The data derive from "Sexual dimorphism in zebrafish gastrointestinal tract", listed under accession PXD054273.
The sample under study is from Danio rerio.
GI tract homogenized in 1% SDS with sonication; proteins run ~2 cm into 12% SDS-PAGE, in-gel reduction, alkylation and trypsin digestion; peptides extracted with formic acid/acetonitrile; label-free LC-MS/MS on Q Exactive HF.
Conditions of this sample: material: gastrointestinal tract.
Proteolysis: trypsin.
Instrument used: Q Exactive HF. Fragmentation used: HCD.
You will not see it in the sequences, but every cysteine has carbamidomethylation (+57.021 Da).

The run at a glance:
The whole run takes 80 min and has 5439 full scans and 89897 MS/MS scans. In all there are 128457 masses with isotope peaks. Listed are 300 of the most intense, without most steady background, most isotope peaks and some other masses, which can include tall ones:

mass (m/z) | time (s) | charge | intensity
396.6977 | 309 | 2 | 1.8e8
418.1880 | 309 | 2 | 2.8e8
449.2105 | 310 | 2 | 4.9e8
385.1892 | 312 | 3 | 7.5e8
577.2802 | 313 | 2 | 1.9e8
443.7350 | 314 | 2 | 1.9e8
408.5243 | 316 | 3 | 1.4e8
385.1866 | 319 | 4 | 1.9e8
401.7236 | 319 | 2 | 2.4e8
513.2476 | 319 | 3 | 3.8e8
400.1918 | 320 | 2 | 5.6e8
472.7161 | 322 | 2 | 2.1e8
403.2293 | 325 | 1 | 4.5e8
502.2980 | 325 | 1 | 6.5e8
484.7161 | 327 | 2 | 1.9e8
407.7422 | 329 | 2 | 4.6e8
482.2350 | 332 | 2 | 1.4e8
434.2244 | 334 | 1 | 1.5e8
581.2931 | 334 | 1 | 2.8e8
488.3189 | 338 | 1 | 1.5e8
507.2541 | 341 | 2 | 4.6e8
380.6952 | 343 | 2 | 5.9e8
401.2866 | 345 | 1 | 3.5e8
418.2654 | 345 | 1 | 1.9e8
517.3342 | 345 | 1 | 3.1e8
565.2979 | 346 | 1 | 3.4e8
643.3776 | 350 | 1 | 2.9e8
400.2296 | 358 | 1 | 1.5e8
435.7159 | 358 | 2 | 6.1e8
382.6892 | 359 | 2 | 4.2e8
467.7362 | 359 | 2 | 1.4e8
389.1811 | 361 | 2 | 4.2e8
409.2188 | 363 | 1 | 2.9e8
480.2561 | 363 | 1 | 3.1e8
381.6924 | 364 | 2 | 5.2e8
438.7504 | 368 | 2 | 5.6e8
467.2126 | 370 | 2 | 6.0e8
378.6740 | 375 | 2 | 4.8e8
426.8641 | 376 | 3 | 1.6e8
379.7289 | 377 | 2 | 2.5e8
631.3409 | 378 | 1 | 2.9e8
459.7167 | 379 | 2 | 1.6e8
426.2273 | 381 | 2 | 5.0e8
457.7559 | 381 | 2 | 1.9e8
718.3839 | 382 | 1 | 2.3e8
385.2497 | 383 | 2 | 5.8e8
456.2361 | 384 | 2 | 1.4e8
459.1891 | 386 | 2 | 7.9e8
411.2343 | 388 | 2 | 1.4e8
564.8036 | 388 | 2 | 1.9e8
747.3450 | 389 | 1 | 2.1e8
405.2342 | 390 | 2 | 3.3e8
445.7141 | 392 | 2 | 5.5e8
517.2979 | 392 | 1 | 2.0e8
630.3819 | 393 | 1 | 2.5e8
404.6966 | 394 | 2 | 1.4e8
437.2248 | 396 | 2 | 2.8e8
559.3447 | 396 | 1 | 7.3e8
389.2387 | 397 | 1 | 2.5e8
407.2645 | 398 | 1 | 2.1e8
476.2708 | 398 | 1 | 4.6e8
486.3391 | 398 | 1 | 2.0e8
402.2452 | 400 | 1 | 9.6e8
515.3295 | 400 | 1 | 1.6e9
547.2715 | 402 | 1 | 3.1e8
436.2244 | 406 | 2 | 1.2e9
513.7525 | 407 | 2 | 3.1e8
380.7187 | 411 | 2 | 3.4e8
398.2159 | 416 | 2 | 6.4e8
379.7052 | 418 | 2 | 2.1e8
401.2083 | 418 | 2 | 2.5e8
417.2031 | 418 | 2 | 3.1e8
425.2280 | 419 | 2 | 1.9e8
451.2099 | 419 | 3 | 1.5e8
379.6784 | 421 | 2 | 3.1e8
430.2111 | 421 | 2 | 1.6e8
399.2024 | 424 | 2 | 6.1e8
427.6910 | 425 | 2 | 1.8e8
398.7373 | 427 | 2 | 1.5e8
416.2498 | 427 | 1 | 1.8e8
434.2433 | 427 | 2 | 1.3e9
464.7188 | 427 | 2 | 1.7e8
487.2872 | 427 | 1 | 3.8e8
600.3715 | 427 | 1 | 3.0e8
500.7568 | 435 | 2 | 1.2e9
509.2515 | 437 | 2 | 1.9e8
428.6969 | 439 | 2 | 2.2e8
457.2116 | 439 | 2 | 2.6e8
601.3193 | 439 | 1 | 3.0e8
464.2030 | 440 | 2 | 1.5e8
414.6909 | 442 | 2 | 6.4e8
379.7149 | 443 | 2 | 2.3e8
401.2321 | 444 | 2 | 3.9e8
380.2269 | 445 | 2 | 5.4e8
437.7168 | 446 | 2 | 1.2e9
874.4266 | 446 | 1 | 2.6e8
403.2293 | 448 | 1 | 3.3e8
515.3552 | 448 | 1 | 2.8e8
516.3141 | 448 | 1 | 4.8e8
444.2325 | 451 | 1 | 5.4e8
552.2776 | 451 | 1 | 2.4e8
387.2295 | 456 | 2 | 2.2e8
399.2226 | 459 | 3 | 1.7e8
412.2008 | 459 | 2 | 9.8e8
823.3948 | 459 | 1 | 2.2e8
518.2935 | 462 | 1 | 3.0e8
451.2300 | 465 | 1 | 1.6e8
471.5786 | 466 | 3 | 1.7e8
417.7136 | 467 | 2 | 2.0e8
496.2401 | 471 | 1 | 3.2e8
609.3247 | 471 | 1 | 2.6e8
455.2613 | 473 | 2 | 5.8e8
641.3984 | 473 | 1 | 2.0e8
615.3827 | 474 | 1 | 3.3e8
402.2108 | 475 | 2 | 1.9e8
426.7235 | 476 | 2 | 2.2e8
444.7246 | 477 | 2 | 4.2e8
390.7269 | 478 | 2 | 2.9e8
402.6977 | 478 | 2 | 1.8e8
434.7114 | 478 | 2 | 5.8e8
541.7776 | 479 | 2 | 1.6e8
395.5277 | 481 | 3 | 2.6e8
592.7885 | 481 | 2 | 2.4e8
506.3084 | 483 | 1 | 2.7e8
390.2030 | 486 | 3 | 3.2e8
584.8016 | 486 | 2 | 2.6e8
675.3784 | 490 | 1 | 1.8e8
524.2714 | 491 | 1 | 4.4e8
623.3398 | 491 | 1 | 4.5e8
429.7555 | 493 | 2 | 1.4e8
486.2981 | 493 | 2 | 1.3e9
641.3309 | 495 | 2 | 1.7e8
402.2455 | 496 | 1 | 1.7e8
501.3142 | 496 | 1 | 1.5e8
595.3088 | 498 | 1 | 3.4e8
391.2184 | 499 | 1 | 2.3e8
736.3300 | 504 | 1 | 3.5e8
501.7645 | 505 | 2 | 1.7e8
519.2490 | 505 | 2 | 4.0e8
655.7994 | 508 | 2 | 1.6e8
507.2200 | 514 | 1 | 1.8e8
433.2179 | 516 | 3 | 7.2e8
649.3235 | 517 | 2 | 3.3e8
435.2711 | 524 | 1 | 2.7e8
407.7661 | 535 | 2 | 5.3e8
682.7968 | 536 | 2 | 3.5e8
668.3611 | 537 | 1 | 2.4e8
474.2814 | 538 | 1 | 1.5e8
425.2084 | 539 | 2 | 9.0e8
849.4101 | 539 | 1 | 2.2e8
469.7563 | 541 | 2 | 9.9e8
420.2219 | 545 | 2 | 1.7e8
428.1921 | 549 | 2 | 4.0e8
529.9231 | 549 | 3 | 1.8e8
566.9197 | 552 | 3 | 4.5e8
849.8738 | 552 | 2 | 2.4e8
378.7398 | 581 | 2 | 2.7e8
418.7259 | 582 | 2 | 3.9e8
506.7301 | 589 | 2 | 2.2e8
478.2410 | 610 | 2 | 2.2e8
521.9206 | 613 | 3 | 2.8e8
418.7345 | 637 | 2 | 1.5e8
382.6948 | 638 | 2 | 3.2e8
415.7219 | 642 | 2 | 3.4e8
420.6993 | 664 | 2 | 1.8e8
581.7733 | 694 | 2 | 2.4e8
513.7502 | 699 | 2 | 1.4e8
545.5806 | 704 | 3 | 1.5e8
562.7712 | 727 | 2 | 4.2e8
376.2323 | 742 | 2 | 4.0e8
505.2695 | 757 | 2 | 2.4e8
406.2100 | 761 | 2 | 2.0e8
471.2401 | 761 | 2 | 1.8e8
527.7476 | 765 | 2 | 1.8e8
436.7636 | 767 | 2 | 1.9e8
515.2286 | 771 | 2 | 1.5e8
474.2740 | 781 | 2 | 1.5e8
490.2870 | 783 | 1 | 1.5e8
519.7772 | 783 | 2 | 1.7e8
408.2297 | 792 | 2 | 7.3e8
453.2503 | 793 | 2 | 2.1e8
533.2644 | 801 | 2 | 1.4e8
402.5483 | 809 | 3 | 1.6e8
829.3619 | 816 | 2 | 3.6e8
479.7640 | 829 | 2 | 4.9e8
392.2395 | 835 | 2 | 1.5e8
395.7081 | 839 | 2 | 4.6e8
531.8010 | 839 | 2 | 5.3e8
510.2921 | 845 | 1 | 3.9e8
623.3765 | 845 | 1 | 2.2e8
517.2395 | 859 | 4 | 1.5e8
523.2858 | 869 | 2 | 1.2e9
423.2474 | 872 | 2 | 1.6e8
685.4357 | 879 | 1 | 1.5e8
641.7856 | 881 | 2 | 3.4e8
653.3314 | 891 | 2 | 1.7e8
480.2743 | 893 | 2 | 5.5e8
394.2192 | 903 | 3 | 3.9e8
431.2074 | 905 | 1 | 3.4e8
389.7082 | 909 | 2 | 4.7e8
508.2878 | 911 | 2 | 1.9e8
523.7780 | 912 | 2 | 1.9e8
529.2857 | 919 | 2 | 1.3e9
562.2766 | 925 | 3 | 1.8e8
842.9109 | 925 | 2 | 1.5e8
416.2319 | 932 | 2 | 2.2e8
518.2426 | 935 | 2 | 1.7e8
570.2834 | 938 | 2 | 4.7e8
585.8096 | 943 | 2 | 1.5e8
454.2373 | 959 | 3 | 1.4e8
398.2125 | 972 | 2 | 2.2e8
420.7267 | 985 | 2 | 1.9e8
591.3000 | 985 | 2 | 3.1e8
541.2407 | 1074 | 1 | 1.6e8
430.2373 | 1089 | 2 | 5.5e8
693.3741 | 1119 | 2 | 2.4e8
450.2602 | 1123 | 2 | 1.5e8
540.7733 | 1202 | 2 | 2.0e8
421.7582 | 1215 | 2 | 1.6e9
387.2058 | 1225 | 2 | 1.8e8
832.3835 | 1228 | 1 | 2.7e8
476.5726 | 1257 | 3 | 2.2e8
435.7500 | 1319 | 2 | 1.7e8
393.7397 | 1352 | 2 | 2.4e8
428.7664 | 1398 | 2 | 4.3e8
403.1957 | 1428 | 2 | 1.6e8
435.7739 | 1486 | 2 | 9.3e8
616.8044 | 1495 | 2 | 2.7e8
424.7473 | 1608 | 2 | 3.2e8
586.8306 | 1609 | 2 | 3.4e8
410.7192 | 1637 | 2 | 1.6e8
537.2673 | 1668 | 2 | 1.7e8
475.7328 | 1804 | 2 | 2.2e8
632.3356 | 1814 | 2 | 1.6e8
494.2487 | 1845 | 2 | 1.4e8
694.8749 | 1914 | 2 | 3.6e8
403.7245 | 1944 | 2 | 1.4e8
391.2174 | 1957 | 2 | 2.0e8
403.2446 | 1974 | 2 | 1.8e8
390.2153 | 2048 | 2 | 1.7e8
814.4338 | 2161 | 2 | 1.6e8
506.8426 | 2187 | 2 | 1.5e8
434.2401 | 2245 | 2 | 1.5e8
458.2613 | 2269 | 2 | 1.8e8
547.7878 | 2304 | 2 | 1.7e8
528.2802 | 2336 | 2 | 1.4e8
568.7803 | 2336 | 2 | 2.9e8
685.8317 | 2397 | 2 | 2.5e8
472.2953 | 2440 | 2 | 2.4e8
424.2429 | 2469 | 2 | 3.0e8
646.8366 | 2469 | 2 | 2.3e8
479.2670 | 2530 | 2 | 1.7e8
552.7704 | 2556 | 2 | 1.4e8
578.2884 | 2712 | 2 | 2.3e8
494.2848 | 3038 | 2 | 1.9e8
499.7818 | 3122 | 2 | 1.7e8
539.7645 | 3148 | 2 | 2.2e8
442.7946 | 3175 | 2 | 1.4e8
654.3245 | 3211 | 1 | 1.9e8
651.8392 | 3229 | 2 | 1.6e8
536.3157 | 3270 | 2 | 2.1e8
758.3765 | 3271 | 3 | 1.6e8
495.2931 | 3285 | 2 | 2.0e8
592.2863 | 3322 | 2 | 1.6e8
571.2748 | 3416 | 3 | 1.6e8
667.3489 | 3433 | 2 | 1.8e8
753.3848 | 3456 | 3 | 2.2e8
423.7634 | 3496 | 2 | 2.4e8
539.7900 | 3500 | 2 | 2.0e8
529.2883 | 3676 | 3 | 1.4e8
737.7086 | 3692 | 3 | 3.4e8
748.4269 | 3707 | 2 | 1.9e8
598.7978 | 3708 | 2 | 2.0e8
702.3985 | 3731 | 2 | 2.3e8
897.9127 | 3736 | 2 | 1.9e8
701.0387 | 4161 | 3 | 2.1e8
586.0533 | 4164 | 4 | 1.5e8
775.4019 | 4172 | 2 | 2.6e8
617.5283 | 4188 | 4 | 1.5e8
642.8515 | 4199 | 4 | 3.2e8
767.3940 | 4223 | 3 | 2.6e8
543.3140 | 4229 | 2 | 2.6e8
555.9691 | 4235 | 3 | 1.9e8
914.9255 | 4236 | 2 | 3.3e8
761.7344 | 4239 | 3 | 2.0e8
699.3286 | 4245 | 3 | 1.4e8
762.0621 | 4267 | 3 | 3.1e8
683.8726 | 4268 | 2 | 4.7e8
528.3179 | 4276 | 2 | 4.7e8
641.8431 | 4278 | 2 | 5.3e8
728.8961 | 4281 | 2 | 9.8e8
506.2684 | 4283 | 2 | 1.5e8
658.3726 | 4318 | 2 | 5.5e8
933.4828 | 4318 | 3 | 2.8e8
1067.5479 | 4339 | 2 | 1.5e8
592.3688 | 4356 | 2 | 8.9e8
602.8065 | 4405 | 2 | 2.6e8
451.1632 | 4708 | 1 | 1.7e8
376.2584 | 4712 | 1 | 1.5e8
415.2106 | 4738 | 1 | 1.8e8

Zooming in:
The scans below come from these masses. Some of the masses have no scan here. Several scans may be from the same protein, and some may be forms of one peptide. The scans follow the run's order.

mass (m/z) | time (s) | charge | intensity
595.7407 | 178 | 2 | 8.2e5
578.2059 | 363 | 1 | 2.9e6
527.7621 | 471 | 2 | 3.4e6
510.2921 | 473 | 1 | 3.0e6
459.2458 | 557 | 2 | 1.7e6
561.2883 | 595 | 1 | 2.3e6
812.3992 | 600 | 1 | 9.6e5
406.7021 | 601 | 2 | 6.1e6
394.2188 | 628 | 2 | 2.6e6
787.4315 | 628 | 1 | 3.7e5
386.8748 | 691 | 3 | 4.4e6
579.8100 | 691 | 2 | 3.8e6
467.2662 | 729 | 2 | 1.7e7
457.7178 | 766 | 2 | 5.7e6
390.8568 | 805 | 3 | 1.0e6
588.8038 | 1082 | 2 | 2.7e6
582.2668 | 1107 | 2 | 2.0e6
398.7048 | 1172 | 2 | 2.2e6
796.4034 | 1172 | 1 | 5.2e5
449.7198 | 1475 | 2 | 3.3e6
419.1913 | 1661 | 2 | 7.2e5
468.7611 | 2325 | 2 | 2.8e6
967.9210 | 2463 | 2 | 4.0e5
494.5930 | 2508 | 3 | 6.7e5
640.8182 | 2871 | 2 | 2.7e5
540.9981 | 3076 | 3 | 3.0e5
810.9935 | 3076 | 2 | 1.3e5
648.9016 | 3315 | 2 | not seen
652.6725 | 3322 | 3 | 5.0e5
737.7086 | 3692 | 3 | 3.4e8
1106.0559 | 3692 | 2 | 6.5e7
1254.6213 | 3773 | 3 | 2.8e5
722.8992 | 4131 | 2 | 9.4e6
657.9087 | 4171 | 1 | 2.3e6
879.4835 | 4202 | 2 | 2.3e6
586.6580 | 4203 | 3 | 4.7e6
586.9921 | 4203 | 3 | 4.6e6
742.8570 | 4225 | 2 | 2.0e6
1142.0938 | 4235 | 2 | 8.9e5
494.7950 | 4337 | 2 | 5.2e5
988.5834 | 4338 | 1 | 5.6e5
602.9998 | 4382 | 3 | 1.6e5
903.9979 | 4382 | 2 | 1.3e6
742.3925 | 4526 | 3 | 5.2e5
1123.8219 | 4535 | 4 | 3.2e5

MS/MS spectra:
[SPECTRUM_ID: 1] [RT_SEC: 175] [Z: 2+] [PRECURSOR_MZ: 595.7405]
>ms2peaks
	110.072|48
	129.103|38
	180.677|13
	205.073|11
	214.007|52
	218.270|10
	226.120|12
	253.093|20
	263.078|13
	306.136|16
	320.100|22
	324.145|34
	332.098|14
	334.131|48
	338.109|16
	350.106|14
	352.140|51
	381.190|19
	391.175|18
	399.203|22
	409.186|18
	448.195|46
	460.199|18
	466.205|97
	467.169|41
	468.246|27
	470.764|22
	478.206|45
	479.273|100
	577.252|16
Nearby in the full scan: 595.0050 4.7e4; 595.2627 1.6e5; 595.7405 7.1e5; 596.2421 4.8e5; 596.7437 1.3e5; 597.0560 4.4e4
Best match: unassigned

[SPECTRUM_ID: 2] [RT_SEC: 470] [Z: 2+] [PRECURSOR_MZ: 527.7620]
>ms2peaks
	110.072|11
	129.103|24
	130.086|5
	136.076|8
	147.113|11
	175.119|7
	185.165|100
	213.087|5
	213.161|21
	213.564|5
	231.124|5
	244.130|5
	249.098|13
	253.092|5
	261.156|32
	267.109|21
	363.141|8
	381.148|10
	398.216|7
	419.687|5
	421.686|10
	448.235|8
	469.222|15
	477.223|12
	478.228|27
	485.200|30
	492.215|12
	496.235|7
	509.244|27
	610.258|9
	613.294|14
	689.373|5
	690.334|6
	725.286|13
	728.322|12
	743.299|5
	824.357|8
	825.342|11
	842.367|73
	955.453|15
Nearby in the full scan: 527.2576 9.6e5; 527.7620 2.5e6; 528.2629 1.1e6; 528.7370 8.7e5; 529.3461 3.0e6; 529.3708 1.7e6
Best match: VINDKHDDV - almost certain, 99%
Source protein: 26S proteasome non-ATPase regulatory subunit 1 (psmd1, F1QK93)
Fragment matches:
y4 485.20
y5 613.29
y6 728.32
y7 842.37
y7++ 421.69
y8 955.45
y8++ 478.23
b2 213.16
b8++ 469.22
y7-H2O 824.36
y7-NH3 825.34
b6-H2O 689.37
a2 185.17
int(DK) 244.13
int(HD) 253.09
Imm-H 110.07

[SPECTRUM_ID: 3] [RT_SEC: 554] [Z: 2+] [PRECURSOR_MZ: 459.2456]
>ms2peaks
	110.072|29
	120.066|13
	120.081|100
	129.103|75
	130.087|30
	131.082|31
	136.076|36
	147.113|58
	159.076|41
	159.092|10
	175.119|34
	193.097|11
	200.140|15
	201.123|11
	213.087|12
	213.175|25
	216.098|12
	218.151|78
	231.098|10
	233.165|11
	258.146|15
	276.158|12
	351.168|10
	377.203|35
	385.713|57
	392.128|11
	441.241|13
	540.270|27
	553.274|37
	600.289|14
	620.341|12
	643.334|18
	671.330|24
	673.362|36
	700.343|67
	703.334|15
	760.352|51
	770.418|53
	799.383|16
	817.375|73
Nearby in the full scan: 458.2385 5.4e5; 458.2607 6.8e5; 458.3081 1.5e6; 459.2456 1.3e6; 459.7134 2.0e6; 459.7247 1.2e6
Best match: FPSRPDAK - almost certain, 98%
Source protein: Collagen alpha-2(VI) chain (col6a2, A0A8M9PVL2)
Fragment matches:
y1 147.11
y2 218.15
y6 673.36
y7 770.42
y7++ 385.71
b6 700.34
y1-H2O 129.10
y1-NH3 130.09
y2-H2O 200.14
y2-NH3 201.12
y7-NH3++ 377.20
int(PD) 213.09
int(PSRPD) 553.27
Imm-F 120.08
Looks chimeric with: TGGYYTEK/2 at m/z 459.71, with b2 159.08, b3 216.10, y2 276.16, y4 540.27, y5 703.33, y6 760.35, y7 817.38

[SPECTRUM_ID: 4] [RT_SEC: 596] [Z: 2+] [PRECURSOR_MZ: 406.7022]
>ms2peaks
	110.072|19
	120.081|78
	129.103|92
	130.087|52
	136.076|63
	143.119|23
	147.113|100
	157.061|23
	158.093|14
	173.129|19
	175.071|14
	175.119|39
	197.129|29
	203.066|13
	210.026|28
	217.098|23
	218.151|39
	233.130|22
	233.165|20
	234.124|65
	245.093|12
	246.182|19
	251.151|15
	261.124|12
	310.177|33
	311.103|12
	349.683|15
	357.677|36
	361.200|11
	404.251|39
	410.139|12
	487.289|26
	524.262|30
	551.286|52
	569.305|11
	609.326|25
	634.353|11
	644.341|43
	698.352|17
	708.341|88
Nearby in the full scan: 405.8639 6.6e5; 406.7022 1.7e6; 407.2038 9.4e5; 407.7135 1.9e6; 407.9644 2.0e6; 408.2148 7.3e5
Best match: NFM[Oxidation]SVAK - almost certain, 99%
Source protein: MOB kinase activator 1A (mob1a, Q7ZV70)
Fragment matches:
y1 147.11
y2 218.15
y4 404.25
y5 551.29
y6 698.35
y6++ 349.68
y1-H2O 129.10
y1-NH3 130.09
y5-CH4SO 487.29
y6-CH4SO 634.35
b2-NH3 245.09
a2 234.12
Imm-F 120.08

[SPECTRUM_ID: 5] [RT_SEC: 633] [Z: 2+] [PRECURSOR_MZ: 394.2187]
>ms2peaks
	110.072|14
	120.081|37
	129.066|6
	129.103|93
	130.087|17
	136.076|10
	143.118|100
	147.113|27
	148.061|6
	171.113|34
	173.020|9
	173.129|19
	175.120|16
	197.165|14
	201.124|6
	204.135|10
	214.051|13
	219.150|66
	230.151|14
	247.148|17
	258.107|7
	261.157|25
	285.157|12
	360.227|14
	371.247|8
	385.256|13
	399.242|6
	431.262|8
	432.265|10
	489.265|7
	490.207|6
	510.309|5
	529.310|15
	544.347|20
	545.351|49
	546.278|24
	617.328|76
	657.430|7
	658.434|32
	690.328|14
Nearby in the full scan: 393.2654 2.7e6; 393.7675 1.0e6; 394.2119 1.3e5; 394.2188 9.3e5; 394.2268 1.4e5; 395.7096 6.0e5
Best match: GLAGEVGGK - almost certain, 99%
Source protein: Collagen alpha-2(VI) chain (col6a2, A0A8M9PVL2)
Fragment matches:
y1 147.11
y2 204.14
y3 261.16
y4 360.23
y5 489.27
y7 617.33
b2 171.11
y1-H2O 129.10
y1-NH3 130.09
a2 143.12
int(AGE) 258.11

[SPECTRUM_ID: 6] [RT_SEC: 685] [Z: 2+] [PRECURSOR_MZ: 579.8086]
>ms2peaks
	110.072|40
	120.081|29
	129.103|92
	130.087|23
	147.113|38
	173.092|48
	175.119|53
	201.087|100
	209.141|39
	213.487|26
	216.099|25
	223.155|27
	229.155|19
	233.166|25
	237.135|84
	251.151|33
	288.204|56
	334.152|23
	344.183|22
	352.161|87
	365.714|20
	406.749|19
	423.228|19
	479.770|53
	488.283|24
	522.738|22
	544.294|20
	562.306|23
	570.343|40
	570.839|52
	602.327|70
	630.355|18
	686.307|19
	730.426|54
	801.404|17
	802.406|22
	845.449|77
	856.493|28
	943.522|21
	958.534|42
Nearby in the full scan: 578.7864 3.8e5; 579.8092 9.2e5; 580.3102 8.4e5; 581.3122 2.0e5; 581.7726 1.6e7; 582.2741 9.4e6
Best match: AELDKNAELR - almost certain, 99%
Source protein: Isocitrate dehydrogenase [NADP] (idh1, Q802Y2)
Fragment matches:
y1 175.12
y2 288.20
y4 488.28
y5 602.33
y6 730.43
y6++ 365.71
y7 845.45
y7++ 423.23
y8 958.53
y8++ 479.77
y9++ 544.29
b2 201.09
a2 173.09

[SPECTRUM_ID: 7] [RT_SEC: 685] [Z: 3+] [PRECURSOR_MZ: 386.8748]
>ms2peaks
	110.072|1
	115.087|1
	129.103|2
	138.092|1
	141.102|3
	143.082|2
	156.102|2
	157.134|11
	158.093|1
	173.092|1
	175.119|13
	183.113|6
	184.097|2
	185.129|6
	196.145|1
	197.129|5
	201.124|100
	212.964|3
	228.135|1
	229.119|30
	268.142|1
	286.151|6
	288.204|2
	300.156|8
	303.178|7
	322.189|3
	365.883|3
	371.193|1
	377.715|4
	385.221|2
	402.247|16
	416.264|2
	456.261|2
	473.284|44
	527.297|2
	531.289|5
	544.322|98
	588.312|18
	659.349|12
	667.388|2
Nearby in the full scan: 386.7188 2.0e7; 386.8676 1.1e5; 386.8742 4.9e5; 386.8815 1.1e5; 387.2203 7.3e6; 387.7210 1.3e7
Best match: AELDKNAELR - about even, 55%; else ERVDQQVQR isolated at M+1 - less likely, 15%; else none of these - less likely, 30%
Source protein: Isocitrate dehydrogenase [NADP] (idh1, Q802Y2), if the peptide is right
Fragment matches for the leading candidate:
y1 175.12
y2 288.20
y1-NH3 158.09
a2 173.09

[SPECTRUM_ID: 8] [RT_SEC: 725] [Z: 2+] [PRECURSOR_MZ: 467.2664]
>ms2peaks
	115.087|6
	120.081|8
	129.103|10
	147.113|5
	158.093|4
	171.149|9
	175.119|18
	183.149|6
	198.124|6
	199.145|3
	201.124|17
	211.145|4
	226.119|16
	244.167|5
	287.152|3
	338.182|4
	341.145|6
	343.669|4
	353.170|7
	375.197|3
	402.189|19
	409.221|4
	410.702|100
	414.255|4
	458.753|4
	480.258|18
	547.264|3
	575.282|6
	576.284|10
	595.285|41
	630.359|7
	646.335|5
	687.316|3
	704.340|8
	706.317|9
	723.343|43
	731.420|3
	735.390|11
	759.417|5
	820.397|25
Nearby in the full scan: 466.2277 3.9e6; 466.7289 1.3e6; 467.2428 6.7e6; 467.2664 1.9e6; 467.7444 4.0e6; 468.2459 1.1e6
Best match: FRNEVLR - more likely than not, 75%; else none of these - less likely, 25%
Source protein: 26S proteasome non-ATPase regulatory subunit 1 (psmd1, F1QK93), if the peptide is right
Fragment matches:
y1 175.12
y5 630.36
b4 547.26
b5 646.34
b6 759.42
y1-NH3 158.09
b2-NH3 287.15
a6 731.42
precursor-NH3++ 458.75
Imm-F 120.08

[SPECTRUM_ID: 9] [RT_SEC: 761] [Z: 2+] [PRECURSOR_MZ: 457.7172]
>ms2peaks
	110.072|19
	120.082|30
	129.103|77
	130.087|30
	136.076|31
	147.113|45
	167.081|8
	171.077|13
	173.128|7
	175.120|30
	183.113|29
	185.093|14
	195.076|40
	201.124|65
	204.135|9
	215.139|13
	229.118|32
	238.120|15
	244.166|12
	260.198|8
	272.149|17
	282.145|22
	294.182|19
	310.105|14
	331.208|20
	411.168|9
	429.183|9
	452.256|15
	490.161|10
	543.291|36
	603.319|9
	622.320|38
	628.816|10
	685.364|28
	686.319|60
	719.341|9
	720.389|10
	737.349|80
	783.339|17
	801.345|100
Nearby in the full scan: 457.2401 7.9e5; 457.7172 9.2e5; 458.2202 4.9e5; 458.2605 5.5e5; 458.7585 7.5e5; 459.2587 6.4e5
Best match: IDSM[Oxidation]SAFK - almost certain, 99%
Source protein: Collagen alpha-2(VI) chain (col6a2, A0A8M9PVL2)
Fragment matches:
y1 147.11
y2 294.18
y4 452.26
y6 686.32
y7 801.35
b2 229.12
y1-H2O 129.10
y1-NH3 130.09
y6-CH4SO 622.32
y7-CH4SO 737.35
y7-H2O 783.34
a2 201.12
Imm-F 120.08

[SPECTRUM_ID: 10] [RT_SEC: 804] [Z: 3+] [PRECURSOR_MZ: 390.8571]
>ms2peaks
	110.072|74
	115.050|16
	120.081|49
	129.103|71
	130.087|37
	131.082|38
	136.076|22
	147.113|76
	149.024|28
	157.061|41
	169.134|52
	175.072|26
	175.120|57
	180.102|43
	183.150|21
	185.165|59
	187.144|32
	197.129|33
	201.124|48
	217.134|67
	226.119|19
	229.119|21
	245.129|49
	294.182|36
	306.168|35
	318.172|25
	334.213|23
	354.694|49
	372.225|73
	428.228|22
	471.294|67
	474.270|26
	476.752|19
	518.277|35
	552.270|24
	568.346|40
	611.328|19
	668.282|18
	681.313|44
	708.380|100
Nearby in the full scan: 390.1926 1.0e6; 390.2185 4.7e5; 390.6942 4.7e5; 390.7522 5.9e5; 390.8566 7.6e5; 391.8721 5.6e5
Best match: SDLM[Oxidation]PHDLAR - more likely than not, 65%; else none of these - less likely, 35%
Source protein: Trifunctional enzyme subunit beta, mitochondrial (hadhb, Q7ZTH6), if the peptide is right
Fragment matches:
y1 175.12
y4 474.27
y5 611.33
y5++ 306.17
y6 708.38
y6++ 354.69
a2 175.07
Imm-H 110.07

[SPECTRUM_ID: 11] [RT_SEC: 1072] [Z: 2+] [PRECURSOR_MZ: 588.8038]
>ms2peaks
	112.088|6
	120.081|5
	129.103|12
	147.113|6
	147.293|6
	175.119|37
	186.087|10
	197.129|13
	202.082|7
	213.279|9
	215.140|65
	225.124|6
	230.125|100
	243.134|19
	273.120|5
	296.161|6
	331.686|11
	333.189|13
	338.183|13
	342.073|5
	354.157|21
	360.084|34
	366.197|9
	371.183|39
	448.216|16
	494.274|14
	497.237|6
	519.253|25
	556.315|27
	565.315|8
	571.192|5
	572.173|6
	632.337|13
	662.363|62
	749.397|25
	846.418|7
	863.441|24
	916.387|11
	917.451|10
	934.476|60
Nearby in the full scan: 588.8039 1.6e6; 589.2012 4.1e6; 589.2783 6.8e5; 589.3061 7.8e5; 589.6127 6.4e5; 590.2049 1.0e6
Best match: EIANSPAGVYR - almost certain, 99%
Source protein: Collagen alpha-2(VI) chain (col6a2, A0A8M9PVL2)
Fragment matches:
y1 175.12
y2 338.18
y4 494.27
y5 565.32
y6 662.36
y6++ 331.69
y7 749.40
y8 863.44
y9 934.48
b2 243.13
y7-H2O++ 366.20
y8-NH3 846.42
y9-NH3 917.45
b2-H2O 225.12
b3-H2O 296.16
b5-H2O 497.24
a2 215.14
int(AN) 186.09
int(NS) 202.08
int(ANS) 273.12
Imm-R-NH3 112.09

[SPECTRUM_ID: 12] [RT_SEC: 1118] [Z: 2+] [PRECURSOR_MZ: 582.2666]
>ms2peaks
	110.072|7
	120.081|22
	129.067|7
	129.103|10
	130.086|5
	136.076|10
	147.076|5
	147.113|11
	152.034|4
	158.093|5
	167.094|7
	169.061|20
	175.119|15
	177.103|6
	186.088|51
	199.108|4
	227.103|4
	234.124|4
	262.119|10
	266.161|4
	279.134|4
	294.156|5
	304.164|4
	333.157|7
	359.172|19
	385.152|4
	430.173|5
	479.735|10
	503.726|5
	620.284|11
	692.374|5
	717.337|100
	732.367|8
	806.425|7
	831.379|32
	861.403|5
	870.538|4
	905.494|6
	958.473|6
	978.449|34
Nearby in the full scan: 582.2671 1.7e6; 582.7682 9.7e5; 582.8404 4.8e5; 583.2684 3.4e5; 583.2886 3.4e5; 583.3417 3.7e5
Best match: GQFNPGCVER - almost certain, 99%
Source protein: RNA-binding protein 47 (rbm47, A0A8M1NHK4)
Fragment matches:
y1 175.12
y2 304.16
y5 620.28
y6 717.34
y6++ 359.17
y7 831.38
y8 978.45
b2 186.09
b3 333.16
b2-NH3 169.06
b4-NH3 430.17
a2 158.09
int(FN-CO) 234.12
int(FN) 262.12
Imm-F 120.08

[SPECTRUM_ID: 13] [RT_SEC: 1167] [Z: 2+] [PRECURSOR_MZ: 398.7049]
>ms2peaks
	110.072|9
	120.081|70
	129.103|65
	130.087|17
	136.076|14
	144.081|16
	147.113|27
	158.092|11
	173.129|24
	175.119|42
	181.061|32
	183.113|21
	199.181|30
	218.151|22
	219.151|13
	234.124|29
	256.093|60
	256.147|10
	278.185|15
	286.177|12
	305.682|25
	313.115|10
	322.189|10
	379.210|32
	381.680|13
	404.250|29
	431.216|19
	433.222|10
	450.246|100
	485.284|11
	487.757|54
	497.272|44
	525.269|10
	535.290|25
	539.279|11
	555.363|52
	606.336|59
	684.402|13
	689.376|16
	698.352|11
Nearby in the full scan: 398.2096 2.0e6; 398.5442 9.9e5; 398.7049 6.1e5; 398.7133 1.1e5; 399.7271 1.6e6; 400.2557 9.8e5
Relative to scan 4, this peptide measures about 15.99 Da lighter. The peaks in common include that scan's y1, y2 and y4. Moved by the same mass: scan 4's y5 to 535.29.
Best match: NFMSVAK - highly likely, 95%
Source protein: MOB kinase activator 1A (mob1a, Q7ZV70)
Fragment matches:
y1 147.11
y2 218.15
y4 404.25
y5 535.29
y1-H2O 129.10
y1-NH3 130.09
a2 234.12
Imm-F 120.08

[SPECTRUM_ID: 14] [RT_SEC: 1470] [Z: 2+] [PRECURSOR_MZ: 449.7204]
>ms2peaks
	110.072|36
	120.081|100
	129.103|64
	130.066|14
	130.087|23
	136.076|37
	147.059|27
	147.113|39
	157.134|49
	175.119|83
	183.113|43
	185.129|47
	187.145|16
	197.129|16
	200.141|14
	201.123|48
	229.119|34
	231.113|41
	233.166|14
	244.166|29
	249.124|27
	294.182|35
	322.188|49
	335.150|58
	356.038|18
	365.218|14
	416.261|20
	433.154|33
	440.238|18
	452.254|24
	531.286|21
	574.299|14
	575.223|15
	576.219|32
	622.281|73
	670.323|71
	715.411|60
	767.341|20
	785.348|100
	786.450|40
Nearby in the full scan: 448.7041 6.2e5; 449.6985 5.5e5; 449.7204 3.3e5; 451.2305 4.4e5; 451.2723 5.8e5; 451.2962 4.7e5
Compared with scan 9, the neutral mass is about 15.99 Da lighter. Recurring here: scan 9's b2, y1, y2 and y4. Shifted by that mass: that scan's y6 to 670.32, y7 to 785.35.
Best match: IDSMSAFK - almost certain, 99%
Source protein: Collagen alpha-2(VI) chain (col6a2, A0A8M9PVL2)
Fragment matches:
y1 147.11
y2 294.18
y3 365.22
y4 452.25
y6 670.32
y7 785.35
b2 229.12
y1-H2O 129.10
y1-NH3 130.09
y7-H2O 767.34
a2 201.12
Imm-F 120.08

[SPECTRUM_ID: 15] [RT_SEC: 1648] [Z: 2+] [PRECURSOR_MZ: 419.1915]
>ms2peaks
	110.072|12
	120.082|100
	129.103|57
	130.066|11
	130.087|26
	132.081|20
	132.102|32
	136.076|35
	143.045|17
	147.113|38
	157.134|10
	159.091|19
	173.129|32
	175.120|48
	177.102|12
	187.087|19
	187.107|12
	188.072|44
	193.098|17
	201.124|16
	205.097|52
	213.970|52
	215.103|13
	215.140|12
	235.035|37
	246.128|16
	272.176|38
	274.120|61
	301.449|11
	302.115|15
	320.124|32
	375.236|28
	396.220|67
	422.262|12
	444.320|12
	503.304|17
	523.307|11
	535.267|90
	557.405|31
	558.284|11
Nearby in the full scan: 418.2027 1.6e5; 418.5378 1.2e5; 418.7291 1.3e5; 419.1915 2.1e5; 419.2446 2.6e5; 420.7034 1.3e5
Best match: no reliable match

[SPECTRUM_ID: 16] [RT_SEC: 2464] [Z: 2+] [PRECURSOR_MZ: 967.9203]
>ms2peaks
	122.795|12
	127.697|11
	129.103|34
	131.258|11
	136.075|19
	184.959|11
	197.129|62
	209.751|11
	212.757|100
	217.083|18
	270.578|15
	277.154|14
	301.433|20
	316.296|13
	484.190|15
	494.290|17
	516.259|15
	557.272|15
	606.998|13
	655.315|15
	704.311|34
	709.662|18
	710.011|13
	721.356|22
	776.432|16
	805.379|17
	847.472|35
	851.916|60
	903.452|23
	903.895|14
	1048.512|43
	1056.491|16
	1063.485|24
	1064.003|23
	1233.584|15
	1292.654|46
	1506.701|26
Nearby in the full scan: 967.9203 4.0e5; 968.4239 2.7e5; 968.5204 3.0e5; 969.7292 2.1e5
Best match: no peptide assigned

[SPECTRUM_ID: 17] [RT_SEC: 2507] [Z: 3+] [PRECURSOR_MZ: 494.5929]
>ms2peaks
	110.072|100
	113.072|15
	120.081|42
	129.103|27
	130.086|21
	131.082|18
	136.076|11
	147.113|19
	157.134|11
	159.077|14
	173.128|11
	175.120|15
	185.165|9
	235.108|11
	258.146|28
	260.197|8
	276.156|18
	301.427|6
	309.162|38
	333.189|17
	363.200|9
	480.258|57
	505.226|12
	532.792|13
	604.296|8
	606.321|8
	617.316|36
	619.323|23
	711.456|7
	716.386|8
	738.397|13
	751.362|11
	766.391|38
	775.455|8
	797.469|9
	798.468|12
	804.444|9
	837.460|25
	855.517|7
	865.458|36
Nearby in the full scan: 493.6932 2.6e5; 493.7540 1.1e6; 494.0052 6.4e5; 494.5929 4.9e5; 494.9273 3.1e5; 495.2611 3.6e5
Best match: IRDYAFVHFASR - almost certain, 99%
Source protein: RNA-binding protein 47 (rbm47, A0A8M1NHK4)
Fragment matches:
y1 175.12
y3 333.19
y4 480.26
y5 617.32
y5++ 309.16
y6 716.39
b5 619.32
b6 766.39
b7 865.46
a6 738.40
a7 837.46
int(AS-CO) 131.08
int(AS) 159.08
int(YA) 235.11
Imm-H 110.07
Imm-F 120.08
Imm-Y 136.08

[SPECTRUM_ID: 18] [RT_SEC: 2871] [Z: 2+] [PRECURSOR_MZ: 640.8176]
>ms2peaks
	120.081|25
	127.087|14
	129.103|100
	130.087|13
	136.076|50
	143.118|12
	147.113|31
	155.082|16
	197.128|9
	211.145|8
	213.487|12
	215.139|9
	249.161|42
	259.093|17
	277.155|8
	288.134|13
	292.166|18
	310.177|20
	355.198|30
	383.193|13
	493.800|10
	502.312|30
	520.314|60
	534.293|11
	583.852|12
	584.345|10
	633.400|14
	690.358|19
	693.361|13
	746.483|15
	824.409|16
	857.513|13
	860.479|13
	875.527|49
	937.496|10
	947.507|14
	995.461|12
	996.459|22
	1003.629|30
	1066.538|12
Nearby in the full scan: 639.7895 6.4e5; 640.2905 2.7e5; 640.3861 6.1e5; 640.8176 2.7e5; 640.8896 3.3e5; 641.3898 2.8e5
Best match: no reliable match
A peptide near this m/z would explain some peaks: IYKEILPLYK/2 at m/z 640.39, with y1 147.11, b2 277.16, y2 310.18, y4 520.31, b4 534.29, y5 633.40, y6 746.48, b7 857.51, y7 875.53

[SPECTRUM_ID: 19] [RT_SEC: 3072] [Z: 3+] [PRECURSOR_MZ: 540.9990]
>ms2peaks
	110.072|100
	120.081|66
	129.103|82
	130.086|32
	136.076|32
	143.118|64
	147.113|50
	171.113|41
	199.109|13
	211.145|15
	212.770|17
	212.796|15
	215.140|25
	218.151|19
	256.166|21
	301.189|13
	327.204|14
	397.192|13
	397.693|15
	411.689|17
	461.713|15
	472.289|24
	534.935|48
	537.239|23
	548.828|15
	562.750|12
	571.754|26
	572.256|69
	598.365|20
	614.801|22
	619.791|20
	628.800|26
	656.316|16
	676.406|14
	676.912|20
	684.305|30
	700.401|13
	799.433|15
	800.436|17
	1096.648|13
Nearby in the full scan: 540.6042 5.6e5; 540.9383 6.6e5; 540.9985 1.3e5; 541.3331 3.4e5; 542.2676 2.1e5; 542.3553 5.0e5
Best match: AVVGVVAGGGRIDKPIL - highly likely, 90%
Source protein: Large ribosomal subunit protein uL2 (rpl8, Q6P0V6)
Fragment matches:
y11 1096.65
y11++ 548.83
y12++ 598.37
y14++ 676.41
b2 171.11
b4 327.20
a2 143.12
y14++ iso1 676.91

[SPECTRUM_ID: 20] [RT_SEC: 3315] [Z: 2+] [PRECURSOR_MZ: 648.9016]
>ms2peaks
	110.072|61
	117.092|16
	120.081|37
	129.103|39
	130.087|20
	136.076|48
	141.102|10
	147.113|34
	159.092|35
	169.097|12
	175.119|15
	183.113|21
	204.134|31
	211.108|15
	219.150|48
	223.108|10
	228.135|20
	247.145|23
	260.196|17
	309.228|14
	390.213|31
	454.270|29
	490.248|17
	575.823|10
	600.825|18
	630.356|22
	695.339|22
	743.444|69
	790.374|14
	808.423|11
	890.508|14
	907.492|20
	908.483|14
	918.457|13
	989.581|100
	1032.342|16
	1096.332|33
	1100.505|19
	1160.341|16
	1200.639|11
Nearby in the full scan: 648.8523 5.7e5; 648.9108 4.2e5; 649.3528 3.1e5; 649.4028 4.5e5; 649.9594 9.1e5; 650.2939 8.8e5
Best match: unknown

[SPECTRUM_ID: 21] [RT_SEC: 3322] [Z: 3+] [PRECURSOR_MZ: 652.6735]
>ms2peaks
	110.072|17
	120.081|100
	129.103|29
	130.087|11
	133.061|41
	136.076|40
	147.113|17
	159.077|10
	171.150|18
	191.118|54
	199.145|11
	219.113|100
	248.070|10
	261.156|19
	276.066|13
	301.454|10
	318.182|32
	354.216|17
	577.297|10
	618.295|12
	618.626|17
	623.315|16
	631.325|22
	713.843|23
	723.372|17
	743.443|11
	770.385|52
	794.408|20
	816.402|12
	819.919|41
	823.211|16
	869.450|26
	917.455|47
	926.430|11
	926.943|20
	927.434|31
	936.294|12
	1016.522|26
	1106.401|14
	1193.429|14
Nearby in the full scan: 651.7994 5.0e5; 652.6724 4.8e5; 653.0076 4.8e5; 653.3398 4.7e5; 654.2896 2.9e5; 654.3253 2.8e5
Best match: FAVVITDGHVTANPCGGIK - almost certain, 99%
Source protein: Collagen alpha-2(VI) chain (col6a2, A0A8M9PVL2)
Fragment matches:
y1 147.11
y6 631.33
y8 816.40
y9 917.46
y10 1016.52
y11++ 577.30
y14++ 713.84
y15++ 770.39
y16++ 819.92
y17++ 869.45
b2 219.11
b3 318.18
y1-H2O 129.10
y1-NH3 130.09
a2 191.12
int(VV-CO) 171.15
int(VV) 199.15
Imm-H 110.07
Imm-F 120.08

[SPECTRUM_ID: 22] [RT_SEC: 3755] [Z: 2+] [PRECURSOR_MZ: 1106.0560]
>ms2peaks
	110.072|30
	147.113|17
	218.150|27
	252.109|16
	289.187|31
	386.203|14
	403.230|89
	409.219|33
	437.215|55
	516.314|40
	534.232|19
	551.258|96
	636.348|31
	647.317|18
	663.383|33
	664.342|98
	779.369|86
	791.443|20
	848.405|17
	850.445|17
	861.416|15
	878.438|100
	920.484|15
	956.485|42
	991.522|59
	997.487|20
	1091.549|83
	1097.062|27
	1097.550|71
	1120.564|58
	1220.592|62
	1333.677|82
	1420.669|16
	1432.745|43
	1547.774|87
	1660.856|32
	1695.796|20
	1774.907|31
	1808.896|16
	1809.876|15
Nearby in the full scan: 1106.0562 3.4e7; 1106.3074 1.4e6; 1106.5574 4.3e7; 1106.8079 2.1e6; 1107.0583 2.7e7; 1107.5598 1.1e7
Best match: LGEHNIDVLEGNEQFINAAK - almost certain, 99%
Source protein: Trypsin (P00761, Sus scrofa), a common contaminant
Fragment matches:
y1 147.11
y2 218.15
y3 289.19
y4 403.23
y5 516.31
y6 663.38
y7 791.44
y8 920.48
y10 1091.55
y11 1220.59
y12 1333.68
y13 1432.75
y14 1547.77
y15 1660.86
y16 1774.91
y17++ 956.49
b4 437.22
b5 551.26
b6 664.34
b7 779.37
b8 878.44
b9 991.52
b10 1120.56
b13 1420.67
b15 1695.80
b15++ 848.41
b16 1808.90
b18++ 997.49
y4-NH3 386.20
b5-NH3 534.23
b6-NH3 647.32
b8-NH3 861.42
a4 409.22
a6 636.35
a8 850.45
precursor-H2O++ 1097.06
precursor-NH3++ 1097.55
int(HN) 252.11
Imm-H 110.07

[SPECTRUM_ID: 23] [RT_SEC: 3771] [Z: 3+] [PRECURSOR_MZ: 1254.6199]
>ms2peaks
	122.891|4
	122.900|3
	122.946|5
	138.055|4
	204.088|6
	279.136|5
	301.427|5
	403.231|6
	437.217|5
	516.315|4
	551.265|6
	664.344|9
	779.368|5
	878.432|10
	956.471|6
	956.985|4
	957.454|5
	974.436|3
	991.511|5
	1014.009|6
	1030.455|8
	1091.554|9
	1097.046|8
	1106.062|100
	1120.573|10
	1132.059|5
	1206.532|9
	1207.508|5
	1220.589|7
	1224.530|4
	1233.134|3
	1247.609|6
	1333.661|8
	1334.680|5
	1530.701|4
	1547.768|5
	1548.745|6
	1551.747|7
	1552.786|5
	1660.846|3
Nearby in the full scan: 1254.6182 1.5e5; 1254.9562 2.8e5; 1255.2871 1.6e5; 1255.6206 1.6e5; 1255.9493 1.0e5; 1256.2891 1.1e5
Relative to scan 22, this peptide measures about 1550.74 Da heavier. The peaks in common include scan 22's b4, b5, b6, b7, b8, b9 and b10.
Best match: LGEHNIDVLEGNEQFINAAKIITHPNFNGNTLDN - highly likely, 90%
Source protein: Trypsin (P00761, Sus scrofa), a common contaminant
Fragment matches:
b4 437.22
b5 551.27
b6 664.34
b7 779.37
b8 878.43
b9 991.51
b10 1120.57
b14 1548.75
b20++ 1097.05
y11-H2O 1224.53
y14-H2O 1551.75
b14-H2O 1530.70

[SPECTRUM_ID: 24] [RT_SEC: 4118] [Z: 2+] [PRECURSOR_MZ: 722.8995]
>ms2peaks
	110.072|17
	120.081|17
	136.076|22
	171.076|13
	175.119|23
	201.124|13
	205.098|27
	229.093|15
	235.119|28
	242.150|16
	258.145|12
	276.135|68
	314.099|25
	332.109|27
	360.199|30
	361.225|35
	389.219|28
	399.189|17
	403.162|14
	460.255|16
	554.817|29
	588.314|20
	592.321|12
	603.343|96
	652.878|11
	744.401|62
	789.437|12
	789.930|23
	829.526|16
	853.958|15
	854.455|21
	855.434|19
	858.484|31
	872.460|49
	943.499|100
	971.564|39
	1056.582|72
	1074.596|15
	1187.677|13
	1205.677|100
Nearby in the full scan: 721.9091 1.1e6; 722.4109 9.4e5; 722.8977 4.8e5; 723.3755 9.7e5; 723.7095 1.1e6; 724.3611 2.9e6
Best match: FGAILAQGVLDAGGR - almost certain, 99%
Source protein: 26S proteasome non-ATPase regulatory subunit 1 (psmd1, F1QK93)
Fragment matches:
y1 175.12
y4 360.20
y6 588.31
y8 744.40
y9 872.46
y10 943.50
y11 1056.58
b2 205.10
b3 276.14
b4 389.22
y9-H2O 854.46
y9-NH3 855.43
a4 361.23
int(GAI) 242.15
Imm-F 120.08
Looks chimeric with: ESDLQQYVPHLQNNTILR/3 at m/z 723.37, with b3 332.11, y7 858.48, y8 971.56, y10 1205.68

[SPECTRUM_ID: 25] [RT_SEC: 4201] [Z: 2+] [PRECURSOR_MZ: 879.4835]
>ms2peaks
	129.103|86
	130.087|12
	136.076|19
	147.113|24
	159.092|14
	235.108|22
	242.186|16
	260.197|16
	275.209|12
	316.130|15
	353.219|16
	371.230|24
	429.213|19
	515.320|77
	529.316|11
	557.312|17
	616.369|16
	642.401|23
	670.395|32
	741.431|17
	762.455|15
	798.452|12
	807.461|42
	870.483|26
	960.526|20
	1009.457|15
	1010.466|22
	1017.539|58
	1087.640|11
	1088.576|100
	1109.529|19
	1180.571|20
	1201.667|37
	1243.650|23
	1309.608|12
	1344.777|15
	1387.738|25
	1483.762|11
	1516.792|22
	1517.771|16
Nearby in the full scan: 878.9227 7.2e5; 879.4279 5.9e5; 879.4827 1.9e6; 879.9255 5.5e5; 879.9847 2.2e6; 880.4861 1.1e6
Best match: KLEWIAGGTWTPSALK - almost certain, 99%
Source protein: Collagen alpha-2(VI) chain (col6a2, A0A8M9PVL2)
Fragment matches:
y1 147.11
y2 260.20
y5 515.32
y6 616.37
y9 960.53
y10 1017.54
y11 1088.58
y12 1201.67
y13 1387.74
y14 1516.79
b2 242.19
b3 371.23
b4 557.31
b5 670.40
b6 741.43
b7 798.45
b11 1243.65
y1-H2O 129.10
y1-NH3 130.09
b3-H2O 353.22
a4 529.32
a5 642.40
precursor-H2O++ 870.48
int(EW) 316.13
int(LEW) 429.21
Imm-W 159.09

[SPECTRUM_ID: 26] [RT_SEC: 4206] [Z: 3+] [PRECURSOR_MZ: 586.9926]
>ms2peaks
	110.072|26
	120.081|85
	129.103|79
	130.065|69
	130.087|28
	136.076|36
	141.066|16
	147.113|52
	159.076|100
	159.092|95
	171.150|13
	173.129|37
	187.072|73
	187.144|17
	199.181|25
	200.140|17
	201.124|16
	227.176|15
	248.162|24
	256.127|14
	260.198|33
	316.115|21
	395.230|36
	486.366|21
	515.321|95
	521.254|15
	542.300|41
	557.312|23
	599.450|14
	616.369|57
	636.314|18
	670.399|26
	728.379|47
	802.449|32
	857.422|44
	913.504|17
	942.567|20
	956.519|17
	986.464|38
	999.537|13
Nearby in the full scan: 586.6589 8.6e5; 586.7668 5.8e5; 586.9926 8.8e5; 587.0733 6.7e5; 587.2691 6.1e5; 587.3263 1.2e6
Best match: KLEWIAGGTWTPSALK isolated at M+1 - highly likely, 90%
Source protein: Collagen alpha-2(VI) chain (col6a2, A0A8M9PVL2)
Fragment matches:
y1 147.11
y2 260.20
y5 515.32
y6 616.37
y7 802.45
b4 557.31
b5 670.40
b9 956.52
y1-H2O 129.10
y1-NH3 130.09
y4-NH3++ 201.12
y10-H2O 999.54
int(LEWI) 542.30
Imm-W 159.09

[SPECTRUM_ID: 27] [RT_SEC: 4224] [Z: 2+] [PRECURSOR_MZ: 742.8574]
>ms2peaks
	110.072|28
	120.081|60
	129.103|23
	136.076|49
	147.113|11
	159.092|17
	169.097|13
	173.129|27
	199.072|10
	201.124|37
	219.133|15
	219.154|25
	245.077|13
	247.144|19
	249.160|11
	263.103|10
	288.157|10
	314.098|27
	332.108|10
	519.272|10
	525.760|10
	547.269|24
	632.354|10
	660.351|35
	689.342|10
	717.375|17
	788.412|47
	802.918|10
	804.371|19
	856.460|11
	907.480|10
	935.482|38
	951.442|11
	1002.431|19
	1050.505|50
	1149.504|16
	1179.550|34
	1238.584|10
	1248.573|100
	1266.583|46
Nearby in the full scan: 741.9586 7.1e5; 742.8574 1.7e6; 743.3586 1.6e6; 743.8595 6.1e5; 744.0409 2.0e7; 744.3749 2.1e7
Best match: VFYHLGAFDESLS - almost certain, 99%
Source protein: 26S proteasome non-ATPase regulatory subunit 1 (psmd1, F1QK93)
Fragment matches:
y2 219.13
y11 1238.58
b2 247.14
b4 547.27
b5 660.35
b6 717.38
b7 788.41
b8 935.48
b9 1050.51
b9++ 525.76
b10 1179.55
b11 1266.58
y2-H2O 201.12
y3-H2O 288.16
b11-H2O 1248.57
a4 519.27
a5 632.35
a8 907.48
int(DE) 245.08
int(FD) 263.10
int(DES-H2O) 314.10
int(DES) 332.11
Imm-H 110.07
Imm-F 120.08
Imm-Y 136.08

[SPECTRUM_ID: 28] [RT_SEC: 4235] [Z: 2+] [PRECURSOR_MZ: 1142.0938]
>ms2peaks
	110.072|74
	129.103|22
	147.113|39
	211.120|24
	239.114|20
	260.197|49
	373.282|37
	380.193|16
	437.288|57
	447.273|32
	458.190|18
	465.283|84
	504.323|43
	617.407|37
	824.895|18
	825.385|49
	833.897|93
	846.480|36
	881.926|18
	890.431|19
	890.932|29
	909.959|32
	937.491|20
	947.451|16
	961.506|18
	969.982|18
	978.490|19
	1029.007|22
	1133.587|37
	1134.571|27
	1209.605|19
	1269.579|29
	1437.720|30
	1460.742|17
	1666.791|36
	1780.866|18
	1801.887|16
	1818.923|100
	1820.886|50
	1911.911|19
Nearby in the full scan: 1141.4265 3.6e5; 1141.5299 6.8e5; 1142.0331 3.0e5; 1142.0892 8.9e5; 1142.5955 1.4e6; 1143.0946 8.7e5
Best match: IITHPNFNGNTLDNDIMLIK - almost certain, 99%
Source protein: Trypsin (P00761, Sus scrofa), a common contaminant
Fragment matches:
y1 147.11
y2 260.20
y3 373.28
y4 504.32
y5 617.41
y7 846.48
y8 961.51
y13 1460.74
y16 1818.92
y16++ 909.96
y17++ 978.49
y18++ 1029.01
b4 465.28
b8 937.49
b11 1209.61
b13 1437.72
b15 1666.79
b15++ 833.90
b16++ 890.43
y1-H2O 129.10
y16-NH3 1801.89
y17-NH3++ 969.98
b4-H2O 447.27
b15-H2O++ 824.90
b15-NH3++ 825.39
b16-NH3++ 881.93
b17-NH3++ 947.45
a4 437.29
precursor-NH3++ 1133.59
int(TH-CO) 211.12
int(TH) 239.11
int(LDND) 458.19
Imm-H 110.07
b16++ iso1 890.93

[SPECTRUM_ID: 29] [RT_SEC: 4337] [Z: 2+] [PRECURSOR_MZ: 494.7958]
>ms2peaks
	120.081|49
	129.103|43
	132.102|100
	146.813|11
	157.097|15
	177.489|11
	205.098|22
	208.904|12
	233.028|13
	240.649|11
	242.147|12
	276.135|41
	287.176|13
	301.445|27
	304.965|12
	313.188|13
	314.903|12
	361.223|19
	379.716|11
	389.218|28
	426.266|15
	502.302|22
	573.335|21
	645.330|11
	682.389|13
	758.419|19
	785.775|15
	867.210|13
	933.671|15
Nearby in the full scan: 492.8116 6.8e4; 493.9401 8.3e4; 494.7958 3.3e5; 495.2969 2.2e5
Relative to scan 24, the neutral mass is about 456.21 Da lighter. The peaks in common include scan 24's b2, b3 and b4. Moved by the same mass: scan 24's y6 to 132.10 (y1 here).
Best match: FGAILAQGVL - almost certain, 99%
Source protein: 26S proteasome non-ATPase regulatory subunit 1 (psmd1, F1QK93)
Fragment matches:
y1 132.10
b2 205.10
b3 276.14
b4 389.22
b5 502.30
b6 573.34
b8 758.42
a4 361.22
int(GV-CO) 129.10
int(GV) 157.10
int(LAQ) 313.19
Imm-F 120.08

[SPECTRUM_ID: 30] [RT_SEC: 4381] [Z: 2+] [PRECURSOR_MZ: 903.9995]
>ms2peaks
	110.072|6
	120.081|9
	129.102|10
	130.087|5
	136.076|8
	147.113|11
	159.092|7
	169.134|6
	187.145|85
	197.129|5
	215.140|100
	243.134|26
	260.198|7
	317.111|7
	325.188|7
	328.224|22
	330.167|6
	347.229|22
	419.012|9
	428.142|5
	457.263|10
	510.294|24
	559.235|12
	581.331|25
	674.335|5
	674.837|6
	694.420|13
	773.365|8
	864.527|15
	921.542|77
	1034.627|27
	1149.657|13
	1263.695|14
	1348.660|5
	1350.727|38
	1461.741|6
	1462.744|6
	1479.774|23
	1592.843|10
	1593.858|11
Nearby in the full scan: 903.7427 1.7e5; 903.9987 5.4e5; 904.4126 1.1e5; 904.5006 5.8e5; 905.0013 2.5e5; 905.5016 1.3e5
Best match: TILESNDIGGLLAYSLK - almost certain, 99%
Source protein: 26S proteasome non-ATPase regulatory subunit 1 (psmd1, F1QK93)
Fragment matches:
y1 147.11
y2 260.20
y3 347.23
y4 510.29
y5 581.33
y6 694.42
y8 864.53
y9 921.54
y10 1034.63
y11 1149.66
y12 1263.70
y13 1350.73
y14 1479.77
y15 1592.84
b2 215.14
b3 328.22
b4 457.26
b7 773.37
y1-H2O 129.10
y1-NH3 130.09
y14-NH3 1462.74
b2-H2O 197.13
a2 187.15
int(LE) 243.13
int(SND) 317.11
int(LES) 330.17
Imm-Y 136.08
y15 iso1 1593.86

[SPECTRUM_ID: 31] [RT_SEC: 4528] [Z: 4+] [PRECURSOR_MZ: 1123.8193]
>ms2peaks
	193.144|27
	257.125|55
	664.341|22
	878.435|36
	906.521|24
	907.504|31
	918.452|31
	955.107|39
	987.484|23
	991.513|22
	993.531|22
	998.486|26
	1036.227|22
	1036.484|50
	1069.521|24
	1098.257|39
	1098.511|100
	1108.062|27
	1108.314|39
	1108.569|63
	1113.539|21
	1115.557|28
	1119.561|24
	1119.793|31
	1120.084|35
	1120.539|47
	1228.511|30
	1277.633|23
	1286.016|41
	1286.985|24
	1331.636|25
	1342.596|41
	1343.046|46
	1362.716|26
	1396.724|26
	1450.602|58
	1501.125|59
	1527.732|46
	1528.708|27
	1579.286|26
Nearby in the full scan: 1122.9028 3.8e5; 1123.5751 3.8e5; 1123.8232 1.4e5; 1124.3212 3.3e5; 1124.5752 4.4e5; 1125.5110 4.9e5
Best match: LGEHNIDVLEGNEQFINAAKIITHPNFN[Deamidated]GNTLDNDIM[Oxidation]LIK - about even, 40%; else LGEHNIDVLEGNEQFINAAKIITHPN[Deamidated]FNGNTLDNDIM[Oxidation]LIK - less likely, 10%; else none of these - about even, 50%
Source protein: Trypsin (P00761, Sus scrofa), a common contaminant, if the peptide is right
Fragment matches for the leading candidate:
y12 1362.72
y16++ 918.45
b6 664.34
b8 878.44
b9 991.51
precursor-NH3++++ 1119.56

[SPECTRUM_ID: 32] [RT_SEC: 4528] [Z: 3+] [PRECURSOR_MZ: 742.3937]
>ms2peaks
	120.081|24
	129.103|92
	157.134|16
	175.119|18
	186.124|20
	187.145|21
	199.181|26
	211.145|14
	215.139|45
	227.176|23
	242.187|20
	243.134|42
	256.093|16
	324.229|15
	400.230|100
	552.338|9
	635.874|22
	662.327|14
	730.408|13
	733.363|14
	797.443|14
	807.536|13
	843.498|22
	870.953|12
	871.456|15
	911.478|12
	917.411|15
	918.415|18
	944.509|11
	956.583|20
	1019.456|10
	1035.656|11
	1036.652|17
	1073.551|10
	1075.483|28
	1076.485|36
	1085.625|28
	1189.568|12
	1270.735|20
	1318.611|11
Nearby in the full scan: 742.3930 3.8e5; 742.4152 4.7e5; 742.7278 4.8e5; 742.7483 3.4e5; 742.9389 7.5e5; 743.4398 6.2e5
Best match: AIGGLHFSQLQEFFSTITTK - about even, 60%; else none of these - about even, 40%
Source protein: Collagen alpha-2(VI) chain (col6a2, A0A8M9PVL2), if the peptide is right
Fragment matches:
y7 797.44
y8 944.51
y9 1073.55
b9 911.48
y1-H2O 129.10
a2 157.13
Imm-F 120.08

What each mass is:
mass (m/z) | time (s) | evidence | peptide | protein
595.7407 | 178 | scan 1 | unknown | -
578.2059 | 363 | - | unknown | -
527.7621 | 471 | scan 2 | VINDKHDDV | psmd1
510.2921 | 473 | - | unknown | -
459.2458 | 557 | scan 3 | FPSRPDAK | col6a2
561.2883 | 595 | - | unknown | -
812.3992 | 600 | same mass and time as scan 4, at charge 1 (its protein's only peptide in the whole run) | NFM[Oxidation]SVAK | mob1a (rests on one peptide)
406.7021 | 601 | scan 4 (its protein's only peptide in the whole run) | NFM[Oxidation]SVAK | mob1a (rests on one peptide)
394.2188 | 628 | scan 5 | GLAGEVGGK | col6a2
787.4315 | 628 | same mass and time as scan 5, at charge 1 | GLAGEVGGK | col6a2
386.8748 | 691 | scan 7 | AELDKNAELR (uncertain) | idh1, if the peptide is right
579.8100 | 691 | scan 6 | AELDKNAELR | idh1
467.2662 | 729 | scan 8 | FRNEVLR (uncertain) | psmd1, if the peptide is right
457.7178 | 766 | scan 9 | IDSM[Oxidation]SAFK | col6a2
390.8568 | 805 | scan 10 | SDLM[Oxidation]PHDLAR (uncertain) | hadhb, if the peptide is right
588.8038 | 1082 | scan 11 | EIANSPAGVYR | col6a2
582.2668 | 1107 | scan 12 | GQFNPGCVER | rbm47
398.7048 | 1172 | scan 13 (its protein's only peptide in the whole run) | NFMSVAK | mob1a (rests on one peptide)
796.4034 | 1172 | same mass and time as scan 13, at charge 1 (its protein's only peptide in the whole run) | NFMSVAK | mob1a (rests on one peptide)
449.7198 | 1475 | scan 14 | IDSMSAFK | col6a2
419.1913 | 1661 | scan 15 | unknown | -
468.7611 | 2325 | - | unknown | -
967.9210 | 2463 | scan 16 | unknown | -
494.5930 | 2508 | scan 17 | IRDYAFVHFASR | rbm47
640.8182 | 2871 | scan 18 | unknown | -
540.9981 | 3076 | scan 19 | AVVGVVAGGGRIDKPIL | rpl8
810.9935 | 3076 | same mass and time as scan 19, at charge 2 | AVVGVVAGGGRIDKPIL | rpl8
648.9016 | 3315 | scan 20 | unknown | -
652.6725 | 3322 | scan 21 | FAVVITDGHVTANPCGGIK | col6a2
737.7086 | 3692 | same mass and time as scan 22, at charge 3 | LGEHNIDVLEGNEQFINAAK | Trypsin (P00761) of Sus scrofa, a contaminant
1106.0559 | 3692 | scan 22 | LGEHNIDVLEGNEQFINAAK | Trypsin (P00761) of Sus scrofa, a contaminant
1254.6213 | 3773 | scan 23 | LGEHNIDVLEGNEQFINAAKIITHPNFNGNTLDN | Trypsin (P00761) of Sus scrofa, a contaminant
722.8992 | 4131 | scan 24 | FGAILAQGVLDAGGR | psmd1
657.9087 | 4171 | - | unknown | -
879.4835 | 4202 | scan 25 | KLEWIAGGTWTPSALK | col6a2
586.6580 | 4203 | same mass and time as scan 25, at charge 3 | KLEWIAGGTWTPSALK | col6a2
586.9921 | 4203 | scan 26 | KLEWIAGGTWTPSALK isolated at M+1 | col6a2
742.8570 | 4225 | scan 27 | VFYHLGAFDESLS | psmd1
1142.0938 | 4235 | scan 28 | IITHPNFNGNTLDNDIMLIK | Trypsin (P00761) of Sus scrofa, a contaminant
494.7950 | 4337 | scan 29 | FGAILAQGVL | psmd1
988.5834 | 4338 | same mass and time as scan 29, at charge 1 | FGAILAQGVL | psmd1
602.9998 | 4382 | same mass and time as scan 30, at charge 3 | TILESNDIGGLLAYSLK | psmd1
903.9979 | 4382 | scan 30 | TILESNDIGGLLAYSLK | psmd1
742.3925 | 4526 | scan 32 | AIGGLHFSQLQEFFSTITTK (uncertain) | col6a2, if the peptide is right
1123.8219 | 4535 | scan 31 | LGEHNIDVLEGNEQFINAAKIITHPNFN[Deamidated]GNTLDNDIM[Oxidation]LIK (only a guess) | Trypsin (P00761) of Sus scrofa, a contaminant, if the peptide is right

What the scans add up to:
- Scans 2, 24, 27, 29 and 30: 5 peptides of 26S proteasome non-ATPase regulatory subunit 1 (psmd1, F1QK93). These scans cover residues 67-79, 167-183, 717-725 and 729-743 of its 964 residues. Scan 8 may belong here too.
- Scans 3, 5, 9, 11, 14, 21, 25 and 26: 6 peptides of Collagen alpha-2(VI) chain (col6a2, A0A8M9PVL2). These scans cover residues 214-221, 223-241, 270-280, 523-531, 750-757 and 762-777 of its 1090 residues. Scan 32 may belong here too.
- Scans 12 and 17: 2 peptides of RNA-binding protein 47 (rbm47, A0A8M1NHK4). These scans cover residues 278-287 and 291-302 of its 600 residues.
- Scans 22, 23 and 28: 3 peptides of Trypsin (P00761, Sus scrofa), a common contaminant. These scans cover residues 58-97 of its 231 residues. Scan 31 may belong here too.